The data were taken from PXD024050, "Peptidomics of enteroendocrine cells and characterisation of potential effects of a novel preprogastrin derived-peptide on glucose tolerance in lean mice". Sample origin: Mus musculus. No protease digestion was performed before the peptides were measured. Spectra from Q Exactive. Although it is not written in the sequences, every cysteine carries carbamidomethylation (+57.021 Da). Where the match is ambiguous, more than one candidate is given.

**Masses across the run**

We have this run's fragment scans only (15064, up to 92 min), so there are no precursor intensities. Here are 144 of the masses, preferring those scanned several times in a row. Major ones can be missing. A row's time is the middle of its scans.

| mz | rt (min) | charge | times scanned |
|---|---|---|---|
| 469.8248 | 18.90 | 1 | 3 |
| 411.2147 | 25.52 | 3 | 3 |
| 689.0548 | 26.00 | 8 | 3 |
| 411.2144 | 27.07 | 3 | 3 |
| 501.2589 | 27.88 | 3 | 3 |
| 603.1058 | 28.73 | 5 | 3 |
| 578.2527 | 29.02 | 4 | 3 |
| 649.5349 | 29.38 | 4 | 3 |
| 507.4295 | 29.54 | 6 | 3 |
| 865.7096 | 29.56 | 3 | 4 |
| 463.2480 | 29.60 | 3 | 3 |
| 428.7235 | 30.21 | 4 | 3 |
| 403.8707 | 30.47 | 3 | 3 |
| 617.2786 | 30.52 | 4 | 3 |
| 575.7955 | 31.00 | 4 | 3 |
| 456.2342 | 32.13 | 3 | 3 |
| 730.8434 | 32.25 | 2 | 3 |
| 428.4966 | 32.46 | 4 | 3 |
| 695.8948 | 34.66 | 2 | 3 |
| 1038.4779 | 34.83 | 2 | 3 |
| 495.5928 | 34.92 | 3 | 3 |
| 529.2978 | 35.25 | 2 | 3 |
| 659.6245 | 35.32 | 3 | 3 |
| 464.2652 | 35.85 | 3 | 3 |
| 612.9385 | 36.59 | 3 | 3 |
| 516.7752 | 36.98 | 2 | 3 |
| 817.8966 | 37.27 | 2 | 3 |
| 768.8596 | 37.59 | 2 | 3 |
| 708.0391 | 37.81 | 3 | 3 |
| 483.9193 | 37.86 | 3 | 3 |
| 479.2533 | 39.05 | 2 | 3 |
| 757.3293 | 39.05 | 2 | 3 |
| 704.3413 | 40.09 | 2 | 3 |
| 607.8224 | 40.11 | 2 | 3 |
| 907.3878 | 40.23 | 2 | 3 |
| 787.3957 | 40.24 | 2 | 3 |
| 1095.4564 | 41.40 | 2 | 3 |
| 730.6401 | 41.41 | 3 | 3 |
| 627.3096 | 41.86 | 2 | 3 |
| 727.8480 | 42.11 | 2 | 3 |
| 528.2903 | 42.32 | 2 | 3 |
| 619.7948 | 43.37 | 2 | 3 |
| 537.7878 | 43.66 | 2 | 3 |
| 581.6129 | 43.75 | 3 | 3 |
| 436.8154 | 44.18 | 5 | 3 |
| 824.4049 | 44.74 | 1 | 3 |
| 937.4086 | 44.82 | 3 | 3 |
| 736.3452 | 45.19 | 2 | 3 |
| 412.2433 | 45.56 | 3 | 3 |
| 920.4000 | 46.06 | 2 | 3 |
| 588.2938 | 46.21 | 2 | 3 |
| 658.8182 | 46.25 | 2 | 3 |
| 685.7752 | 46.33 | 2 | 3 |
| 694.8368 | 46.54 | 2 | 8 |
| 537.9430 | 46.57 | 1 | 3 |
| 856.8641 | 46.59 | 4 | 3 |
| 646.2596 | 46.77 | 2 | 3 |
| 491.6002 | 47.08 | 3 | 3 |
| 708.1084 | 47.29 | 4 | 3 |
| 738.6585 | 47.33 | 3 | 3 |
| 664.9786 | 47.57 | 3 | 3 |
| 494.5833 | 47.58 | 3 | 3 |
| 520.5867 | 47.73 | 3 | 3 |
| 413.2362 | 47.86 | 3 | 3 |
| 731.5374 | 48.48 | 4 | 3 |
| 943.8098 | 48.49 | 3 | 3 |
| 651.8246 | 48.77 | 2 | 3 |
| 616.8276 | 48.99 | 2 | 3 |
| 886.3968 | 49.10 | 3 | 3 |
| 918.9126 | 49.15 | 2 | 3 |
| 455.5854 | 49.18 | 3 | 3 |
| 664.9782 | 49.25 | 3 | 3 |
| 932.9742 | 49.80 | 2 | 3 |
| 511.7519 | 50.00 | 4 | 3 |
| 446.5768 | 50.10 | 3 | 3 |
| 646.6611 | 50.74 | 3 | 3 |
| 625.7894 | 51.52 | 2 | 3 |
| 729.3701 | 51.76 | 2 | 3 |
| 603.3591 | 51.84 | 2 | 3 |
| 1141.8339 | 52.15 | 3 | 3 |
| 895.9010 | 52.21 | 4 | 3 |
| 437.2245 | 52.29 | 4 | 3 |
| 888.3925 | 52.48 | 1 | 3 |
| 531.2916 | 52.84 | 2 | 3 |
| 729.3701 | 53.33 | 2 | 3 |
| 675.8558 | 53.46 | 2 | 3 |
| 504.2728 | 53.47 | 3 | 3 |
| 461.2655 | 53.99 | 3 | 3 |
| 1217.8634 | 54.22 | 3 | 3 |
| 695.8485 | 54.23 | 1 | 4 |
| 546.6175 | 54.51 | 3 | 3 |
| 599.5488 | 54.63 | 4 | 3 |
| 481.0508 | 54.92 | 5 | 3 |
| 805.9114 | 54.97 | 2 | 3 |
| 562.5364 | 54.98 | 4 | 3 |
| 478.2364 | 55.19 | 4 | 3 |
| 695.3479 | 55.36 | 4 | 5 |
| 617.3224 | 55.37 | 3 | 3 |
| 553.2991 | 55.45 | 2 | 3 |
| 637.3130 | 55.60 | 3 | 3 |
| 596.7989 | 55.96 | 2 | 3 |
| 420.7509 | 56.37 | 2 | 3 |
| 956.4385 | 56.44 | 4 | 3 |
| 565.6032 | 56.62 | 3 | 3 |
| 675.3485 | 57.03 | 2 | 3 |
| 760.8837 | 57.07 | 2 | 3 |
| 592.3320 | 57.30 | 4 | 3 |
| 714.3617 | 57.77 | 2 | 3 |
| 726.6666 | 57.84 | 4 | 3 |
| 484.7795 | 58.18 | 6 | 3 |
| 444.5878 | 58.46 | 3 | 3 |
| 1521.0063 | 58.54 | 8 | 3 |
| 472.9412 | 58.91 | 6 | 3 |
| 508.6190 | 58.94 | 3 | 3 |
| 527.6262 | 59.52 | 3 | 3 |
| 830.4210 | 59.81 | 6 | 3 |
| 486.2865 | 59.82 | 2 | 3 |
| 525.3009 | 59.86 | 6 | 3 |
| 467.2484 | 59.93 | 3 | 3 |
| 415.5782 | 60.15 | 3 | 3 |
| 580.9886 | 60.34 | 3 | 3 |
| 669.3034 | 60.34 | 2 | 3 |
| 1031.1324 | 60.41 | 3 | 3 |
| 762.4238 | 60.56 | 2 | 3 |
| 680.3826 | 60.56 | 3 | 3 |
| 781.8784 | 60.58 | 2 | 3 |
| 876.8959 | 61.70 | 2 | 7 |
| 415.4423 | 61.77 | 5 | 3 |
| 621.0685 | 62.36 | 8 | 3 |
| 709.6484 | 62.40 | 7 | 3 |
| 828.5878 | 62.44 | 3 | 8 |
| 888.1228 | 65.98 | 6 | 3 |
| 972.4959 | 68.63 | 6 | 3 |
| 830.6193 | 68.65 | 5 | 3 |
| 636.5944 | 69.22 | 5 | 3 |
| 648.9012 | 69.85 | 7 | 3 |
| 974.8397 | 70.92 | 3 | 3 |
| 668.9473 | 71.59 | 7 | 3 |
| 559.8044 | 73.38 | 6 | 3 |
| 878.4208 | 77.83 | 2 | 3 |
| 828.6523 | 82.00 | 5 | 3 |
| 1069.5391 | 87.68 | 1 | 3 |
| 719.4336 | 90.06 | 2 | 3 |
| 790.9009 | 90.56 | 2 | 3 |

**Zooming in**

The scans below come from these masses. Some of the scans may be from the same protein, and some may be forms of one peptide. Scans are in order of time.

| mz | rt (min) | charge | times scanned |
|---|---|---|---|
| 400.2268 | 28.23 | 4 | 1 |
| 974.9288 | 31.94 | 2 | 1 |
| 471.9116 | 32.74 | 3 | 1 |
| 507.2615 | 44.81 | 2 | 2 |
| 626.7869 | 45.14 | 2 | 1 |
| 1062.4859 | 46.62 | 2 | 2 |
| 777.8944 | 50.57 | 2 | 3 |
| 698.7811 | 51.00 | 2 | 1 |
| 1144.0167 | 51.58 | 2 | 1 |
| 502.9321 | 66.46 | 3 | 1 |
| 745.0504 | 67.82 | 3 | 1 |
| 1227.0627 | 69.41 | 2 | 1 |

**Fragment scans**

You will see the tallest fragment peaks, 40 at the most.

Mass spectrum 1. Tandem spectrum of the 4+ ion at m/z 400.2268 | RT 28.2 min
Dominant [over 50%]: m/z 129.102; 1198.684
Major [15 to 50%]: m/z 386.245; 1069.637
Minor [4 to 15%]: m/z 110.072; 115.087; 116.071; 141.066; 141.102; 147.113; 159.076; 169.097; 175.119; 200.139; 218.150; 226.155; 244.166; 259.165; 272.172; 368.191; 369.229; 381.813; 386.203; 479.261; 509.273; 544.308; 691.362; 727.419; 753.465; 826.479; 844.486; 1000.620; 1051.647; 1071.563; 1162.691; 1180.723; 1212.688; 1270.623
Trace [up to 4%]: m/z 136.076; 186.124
Proposed peptide: GEKAPDTKEKKPAAK
Certainty: good, 90%
From: Large ribosomal subunit protein eL6 (Rpl6, P47911)
Peaks accounted for:
| m/z | ion |
|---|---|
| 129.102 | y1-H2O |
| 147.113 | y1 |
| 159.076 | a2 |
| 200.139 | y2-H2O |
| 218.150 | y2 |
| 368.191 | b4-H2O |
| 386.203 | b4 |
| 386.245 | y4 |
| 753.465 | y7-H2O |
| 1000.620 | y9 |
| 1212.688 | y11 |

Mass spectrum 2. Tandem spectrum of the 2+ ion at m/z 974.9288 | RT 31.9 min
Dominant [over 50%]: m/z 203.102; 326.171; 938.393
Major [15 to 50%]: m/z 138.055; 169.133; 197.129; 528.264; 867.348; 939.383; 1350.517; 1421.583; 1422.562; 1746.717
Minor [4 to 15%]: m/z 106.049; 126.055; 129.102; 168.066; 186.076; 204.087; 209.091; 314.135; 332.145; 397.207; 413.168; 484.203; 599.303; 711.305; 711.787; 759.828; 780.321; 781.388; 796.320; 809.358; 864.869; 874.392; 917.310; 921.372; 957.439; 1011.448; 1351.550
Proposed peptide: GATENGHEAAPEGEAPVEPS
Certainty: good, 90%
From: Heterogeneous nuclear ribonucleoprotein A/B (Hnrnpab, Q99020)
Peaks accounted for:
| m/z | ion |
|---|---|
| 106.049 | y1 |
| 169.133 | internal-PV-CO |
| 197.129 | internal-PV |
| 203.102 | y2 |
| 314.135 | y3-H2O |
| 326.171 | internal-PVE |
| 332.145 | y3 |
| 397.207 | internal-EAPV |
| 413.168 | internal-PEGE |
| 484.203 | internal-PEGEA |
| 528.264 | y5 |
| 599.303 | y6 |
| 711.305 | b15^2+ |
| 759.828 | b16^2+ |
| 796.320 | b8 |
| 809.358 | b17^2+ |
| 864.869 | b18-H2O^2+ |
| 867.348 | b9 |
| 921.372 | b10-NH3 |
| 938.393 | b10 |
| 1011.448 | y10 |
| 1421.583 | b15 |

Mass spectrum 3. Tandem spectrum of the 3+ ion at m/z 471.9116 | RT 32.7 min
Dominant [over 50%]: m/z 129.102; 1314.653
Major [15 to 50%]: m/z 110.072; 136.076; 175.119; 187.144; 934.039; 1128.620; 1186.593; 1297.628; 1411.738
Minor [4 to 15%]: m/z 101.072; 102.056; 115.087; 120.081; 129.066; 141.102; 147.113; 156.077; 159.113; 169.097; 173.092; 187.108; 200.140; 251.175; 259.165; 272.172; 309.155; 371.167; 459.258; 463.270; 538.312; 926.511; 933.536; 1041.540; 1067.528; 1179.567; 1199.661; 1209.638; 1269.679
Proposed peptide: VQRPGPYDRPGTA
Certainty: good, 90%
From: Heterogeneous nuclear ribonucleoprotein F (Hnrnpf, Q9Z2X1)
Peaks accounted for:
| m/z | ion |
|---|---|
| 101.072 | imm Q |
| 136.076 | imm Y |
| 173.092 | y2-H2O |
| 200.140 | a2 |
| 463.270 | b4-H2O |
| 538.312 | b5 |
| 1186.593 | y11 |
| 1297.628 | y12-NH3 |
| 1314.653 | y12 |

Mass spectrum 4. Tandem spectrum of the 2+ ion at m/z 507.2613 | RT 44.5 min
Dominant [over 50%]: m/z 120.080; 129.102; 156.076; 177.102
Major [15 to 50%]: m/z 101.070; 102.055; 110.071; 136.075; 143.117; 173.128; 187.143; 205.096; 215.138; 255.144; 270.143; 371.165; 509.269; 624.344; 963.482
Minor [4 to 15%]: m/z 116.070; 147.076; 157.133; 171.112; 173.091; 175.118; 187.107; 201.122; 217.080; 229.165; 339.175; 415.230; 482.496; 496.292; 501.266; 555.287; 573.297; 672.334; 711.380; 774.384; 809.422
Proposed peptide: GFGQGAGALVH
Certainty: firm, 99%
From: Cysteine and glycine-rich protein 1 (Csrp1, P97315)
Peaks accounted for:
| m/z | ion |
|---|---|
| 101.070 | imm Q |
| 110.071 | imm H |
| 120.080 | imm F |
| 156.076 | y1 |
| 177.102 | a2 |
| 205.096 | b2 |
| 255.144 | y2 |
| 624.344 | y7 |
| 809.422 | y9 |

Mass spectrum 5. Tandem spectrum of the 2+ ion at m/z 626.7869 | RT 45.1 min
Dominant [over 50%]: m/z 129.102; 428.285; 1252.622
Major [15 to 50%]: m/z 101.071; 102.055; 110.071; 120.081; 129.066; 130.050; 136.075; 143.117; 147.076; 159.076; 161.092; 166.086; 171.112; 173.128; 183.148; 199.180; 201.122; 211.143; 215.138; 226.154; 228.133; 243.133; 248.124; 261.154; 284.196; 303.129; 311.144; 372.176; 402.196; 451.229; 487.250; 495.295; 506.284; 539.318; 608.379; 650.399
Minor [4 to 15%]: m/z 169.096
Proposed peptide: SSQVMQGMGVSAA
Certainty: good, 90%
From: Heterogeneous nuclear ribonucleoprotein F (Hnrnpf, Q9Z2X1)
Peaks accounted for:
| m/z | ion |
|---|---|
| 101.071 | imm Q |
| 147.076 | a2 |
| 161.092 | y2 |
| 248.124 | y3 |
| 303.129 | b3 |
| 402.196 | b4 |

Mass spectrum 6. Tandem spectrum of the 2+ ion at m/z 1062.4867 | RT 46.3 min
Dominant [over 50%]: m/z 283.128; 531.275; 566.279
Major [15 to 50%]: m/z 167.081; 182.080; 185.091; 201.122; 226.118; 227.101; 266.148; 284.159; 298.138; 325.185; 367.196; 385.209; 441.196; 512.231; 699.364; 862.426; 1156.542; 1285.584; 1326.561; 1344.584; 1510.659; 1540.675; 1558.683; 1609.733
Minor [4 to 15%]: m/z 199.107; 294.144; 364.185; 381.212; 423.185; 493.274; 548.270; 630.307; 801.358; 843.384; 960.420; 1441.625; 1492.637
Proposed peptide: [Acetyl]-ATPEASGSGEKVEGSEPSVTY
Certainty: good, 90%
From: Cytochrome b5 type B (Cyb5b, Q9CQX2)
Peaks accounted for:
| m/z | ion |
|---|---|
| 182.080 | y1 |
| 283.128 | y2 |
| 284.159 | a3 |
| 294.144 | b3-H2O |
| 298.138 | internal-PEA |
| 364.185 | y3-H2O |
| 385.209 | internal-PSVT |
| 423.185 | b4-H2O |
| 441.196 | b4 |
| 512.231 | b5 |
| 548.270 | y5-H2O |
| 566.279 | y5 |
| 1156.542 | b12 |
| 1285.584 | b13 |
| 1540.675 | b16-H2O |
| 1558.683 | b16 |

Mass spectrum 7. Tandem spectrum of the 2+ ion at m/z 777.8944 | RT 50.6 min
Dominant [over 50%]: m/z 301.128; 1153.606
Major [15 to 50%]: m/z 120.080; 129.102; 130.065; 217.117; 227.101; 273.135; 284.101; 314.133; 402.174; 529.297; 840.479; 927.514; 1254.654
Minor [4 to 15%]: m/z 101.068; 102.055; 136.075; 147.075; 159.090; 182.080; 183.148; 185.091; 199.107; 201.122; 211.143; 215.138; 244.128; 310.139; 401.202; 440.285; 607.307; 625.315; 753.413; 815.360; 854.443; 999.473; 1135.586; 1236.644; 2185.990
Proposed peptide: NWTPESPTIKPSPT
Certainty: firm, 99%
From: Thioredoxin-dependent peroxide reductase, mitochondrial (Prdx3, P20108)
Peaks accounted for:
| m/z | ion |
|---|---|
| 102.055 | y1-H2O |
| 159.090 | imm W |
| 185.091 | internal-SP |
| 199.107 | y2-H2O |
| 215.138 | internal-TI |
| 217.117 | y2 |
| 227.101 | internal-PE |
| 273.135 | a2 |
| 284.101 | b2-NH3 |
| 301.128 | b2 |
| 314.133 | internal-PES |
| 401.202 | y4 |
| 402.174 | b3 |
| 440.285 | internal-PTIK |
| 529.297 | y5 |
| 625.315 | internal-PESPTI |
| 840.479 | y8 |
| 927.514 | y9 |
| 1135.586 | y11-H2O |
| 1153.606 | y11 |
| 1236.644 | y12-H2O |
| 1254.654 | y12 |

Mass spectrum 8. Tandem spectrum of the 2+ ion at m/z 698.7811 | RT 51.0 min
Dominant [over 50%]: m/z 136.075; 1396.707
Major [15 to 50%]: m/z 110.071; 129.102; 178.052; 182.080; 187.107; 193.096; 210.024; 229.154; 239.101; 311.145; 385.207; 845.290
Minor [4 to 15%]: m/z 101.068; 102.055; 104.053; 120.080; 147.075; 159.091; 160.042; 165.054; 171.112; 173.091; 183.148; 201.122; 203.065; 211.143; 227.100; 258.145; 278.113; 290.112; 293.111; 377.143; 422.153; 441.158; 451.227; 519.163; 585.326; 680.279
Proposed peptide: GGYEEYSGLSDGY
Certainty: good, 90%
From: Heterogeneous nuclear ribonucleoprotein F (Hnrnpf, Q9Z2X1)
Peaks accounted for:
| m/z | ion |
|---|---|
| 102.055 | imm E |
| 136.075 | imm Y |
| 182.080 | y1 |
| 239.101 | y2 |
| 258.145 | internal-SGL |
| 278.113 | b3 |
| 422.153 | internal-YEE |
| 441.158 | y4 |
| 680.279 | y7-H2O |

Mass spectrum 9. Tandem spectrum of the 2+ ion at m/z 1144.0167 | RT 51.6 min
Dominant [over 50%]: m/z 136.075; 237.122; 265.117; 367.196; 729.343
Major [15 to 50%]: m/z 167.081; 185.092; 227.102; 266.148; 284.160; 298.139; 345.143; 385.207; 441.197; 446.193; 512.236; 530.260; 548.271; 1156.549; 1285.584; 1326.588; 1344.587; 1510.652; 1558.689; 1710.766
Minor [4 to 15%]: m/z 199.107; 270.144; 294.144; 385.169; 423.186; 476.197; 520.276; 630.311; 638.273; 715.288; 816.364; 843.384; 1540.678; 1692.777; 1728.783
Against scan 6, this peptide measures about 163.06 Da heavier. Recurring here: that scan's b4, b5, b12, b13 and b16. Shifted by that mass: scan 6's y1 to 345.143 (y2 here), y2 to 446.193 (y3 here), y5 to 729.343 (y6 here).
Proposed peptide: [Acetyl]-ATPEASGSGEKVEGSEPSVTYY
Certainty: good, 90%
From: Cytochrome b5 type B (Cyb5b, Q9CQX2)
Peaks accounted for:
| m/z | ion |
|---|---|
| 136.075 | imm Y |
| 284.160 | a3 |
| 294.144 | b3-H2O |
| 298.139 | internal-PEA |
| 345.143 | y2 |
| 385.169 | internal-PEAS |
| 385.207 | internal-PSVT |
| 423.186 | b4-H2O |
| 441.197 | b4 |
| 446.193 | y3 |
| 512.236 | b5 |
| 548.271 | internal-PSVTY |
| 638.273 | b7-H2O |
| 729.343 | y6 |
| 816.364 | y15^2+ |
| 1156.549 | b12 |
| 1285.584 | b13 |
| 1540.678 | b16-H2O |
| 1558.689 | b16 |

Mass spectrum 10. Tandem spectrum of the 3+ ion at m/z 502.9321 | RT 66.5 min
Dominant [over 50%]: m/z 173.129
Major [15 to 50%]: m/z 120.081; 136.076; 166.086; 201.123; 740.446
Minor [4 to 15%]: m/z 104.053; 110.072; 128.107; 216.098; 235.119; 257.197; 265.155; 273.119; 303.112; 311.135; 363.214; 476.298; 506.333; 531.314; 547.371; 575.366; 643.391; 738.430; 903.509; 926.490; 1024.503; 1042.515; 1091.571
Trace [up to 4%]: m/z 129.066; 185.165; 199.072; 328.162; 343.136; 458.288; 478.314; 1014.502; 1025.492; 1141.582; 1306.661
Proposed peptide: SLTNGMYPHKLVF
Certainty: firm, 99%
From: Large ribosomal subunit protein eL6 (Rpl6, P47911)
Peaks accounted for:
| m/z | ion |
|---|---|
| 104.053 | imm M |
| 110.072 | imm H |
| 120.081 | imm F |
| 136.076 | imm Y |
| 166.086 | y1 |
| 173.129 | a2 |
| 201.123 | b2 |
| 216.098 | internal-TN |
| 235.119 | internal-PH |
| 265.155 | y2 |
| 273.119 | internal-TNG |
| 303.112 | internal-NGM |
| 363.214 | internal-PHK |
| 476.298 | internal-PHKL |
| 478.314 | internal-HKLV |
| 506.333 | y4 |
| 575.366 | internal-PHKLV |
| 643.391 | y5 |
| 740.446 | y6 |
| 903.509 | y7 |
| 1091.571 | y9 |
| 1306.661 | y11 |

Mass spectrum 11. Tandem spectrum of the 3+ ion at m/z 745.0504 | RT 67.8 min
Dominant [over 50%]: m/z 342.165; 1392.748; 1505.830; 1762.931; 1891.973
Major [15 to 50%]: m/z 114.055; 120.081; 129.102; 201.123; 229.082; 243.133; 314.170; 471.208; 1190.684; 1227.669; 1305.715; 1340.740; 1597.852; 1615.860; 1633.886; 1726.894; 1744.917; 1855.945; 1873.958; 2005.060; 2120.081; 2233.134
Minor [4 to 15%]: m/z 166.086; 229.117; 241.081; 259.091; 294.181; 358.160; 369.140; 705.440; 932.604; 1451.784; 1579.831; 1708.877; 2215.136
Proposed peptide: [Acetyl]-ADLEEQLSDEEKVRIAAKF
Certainty: firm, 99%
From: F-actin-capping protein subunit alpha-2 (Capza2, P47754)
Peaks accounted for:
| m/z | ion |
|---|---|
| 114.055 | b1 |
| 120.081 | imm F |
| 166.086 | y1 |
| 201.123 | internal-LS |
| 229.082 | b2 |
| 229.117 | internal-DL |
| 241.081 | internal-EE-H2O |
| 243.133 | internal-LE |
| 259.091 | internal-EE |
| 294.181 | y2 |
| 314.170 | a3 |
| 342.165 | b3 |
| 358.160 | internal-DLE |
| 471.208 | b4 |
| 705.440 | y6 |
| 932.604 | y8 |
| 1190.684 | y10 |
| 1305.715 | y11 |
| 1392.748 | y12 |
| 1505.830 | y13 |
| 1633.886 | y14 |
| 1744.917 | y15-H2O |
| 1762.931 | y15 |
| 1873.958 | y16-H2O |
| 1891.973 | y16 |
| 2005.060 | y17 |
| 2120.081 | y18 |
| 2233.134 | prec |

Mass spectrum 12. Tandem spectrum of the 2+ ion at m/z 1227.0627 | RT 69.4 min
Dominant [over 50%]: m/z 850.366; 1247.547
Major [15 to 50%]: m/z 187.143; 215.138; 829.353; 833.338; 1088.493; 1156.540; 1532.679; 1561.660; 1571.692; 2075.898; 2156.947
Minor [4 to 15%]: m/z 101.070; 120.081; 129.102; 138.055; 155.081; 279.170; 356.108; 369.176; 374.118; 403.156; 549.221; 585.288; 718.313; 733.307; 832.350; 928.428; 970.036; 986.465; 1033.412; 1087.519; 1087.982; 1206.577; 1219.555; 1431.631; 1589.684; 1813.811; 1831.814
Proposed peptide: TLDGQPRSMTCPSTGLEEDVLF
Certainty: good, 90%
From: 2-oxoglutarate dehydrogenase complex component E1 (Ogdh, Q60597)
Peaks accounted for:
| m/z | ion |
|---|---|
| 101.070 | imm Q |
| 120.081 | imm F |
| 187.143 | a2 |
| 215.138 | b2 |
| 279.170 | y2 |
| 356.108 | internal-EED-H2O |
| 369.176 | b4-H2O |
| 374.118 | internal-EED |
| 585.288 | internal-PSTGLE |
| 733.307 | internal-PRSMTC |
| 986.465 | b9 |
| 1087.519 | b10 |
| 1087.982 | b20^2+ |
| 1088.493 | b20^2+ isotope |
| 1206.577 | y11 |
| 1219.555 | a11 |
| 1247.547 | b11 |
| 1431.631 | b13 |
| 1532.679 | b14 |
| 1571.692 | b15-H2O |
| 1589.684 | b15 |
| 1813.811 | b17-H2O |
| 1831.814 | b17 |
| 2075.898 | b19 |
| 2156.947 | b20-H2O |

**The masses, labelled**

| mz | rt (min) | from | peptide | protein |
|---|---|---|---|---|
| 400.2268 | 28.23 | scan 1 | GEKAPDTKEKKPAAK | Rpl6 |
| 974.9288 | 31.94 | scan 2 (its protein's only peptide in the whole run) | GATENGHEAAPEGEAPVEPS | Hnrnpab (rests on one peptide) |
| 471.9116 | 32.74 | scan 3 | VQRPGPYDRPGTA | Hnrnpf |
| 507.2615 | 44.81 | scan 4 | GFGQGAGALVH | Csrp1 |
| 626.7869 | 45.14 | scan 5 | SSQVMQGMGVSAA | Hnrnpf |
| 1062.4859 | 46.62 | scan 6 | [Acetyl]-ATPEASGSGEKVEGSEPSVTY | Cyb5b |
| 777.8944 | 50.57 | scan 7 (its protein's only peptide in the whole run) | NWTPESPTIKPSPT | Prdx3 (rests on one peptide) |
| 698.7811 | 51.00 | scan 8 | GGYEEYSGLSDGY | Hnrnpf |
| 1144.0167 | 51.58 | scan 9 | [Acetyl]-ATPEASGSGEKVEGSEPSVTYY | Cyb5b |
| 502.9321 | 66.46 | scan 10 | SLTNGMYPHKLVF | Rpl6 |
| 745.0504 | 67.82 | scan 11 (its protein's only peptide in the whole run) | [Acetyl]-ADLEEQLSDEEKVRIAAKF | Capza2 (rests on one peptide) |
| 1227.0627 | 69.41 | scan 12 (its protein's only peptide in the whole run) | TLDGQPRSMTCPSTGLEEDVLF | Ogdh (rests on one peptide) |

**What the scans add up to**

- Scans 1 and 10: 2 peptides of Large ribosomal subunit protein eL6 (Rpl6, P47911). These scans cover residues 3-17 and 284-296 of its 296 residues.
- Scans 3, 5 and 8: 3 peptides of Heterogeneous nuclear ribonucleoprotein F (Hnrnpf, Q9Z2X1). These scans cover residues 204-216, 241-253 and 373-385 of its 415 residues.
- Scans 6 and 9: 2 peptides of Cytochrome b5 type B (Cyb5b, Q9CQX2). These scans cover residues 2-23 of its 146 residues.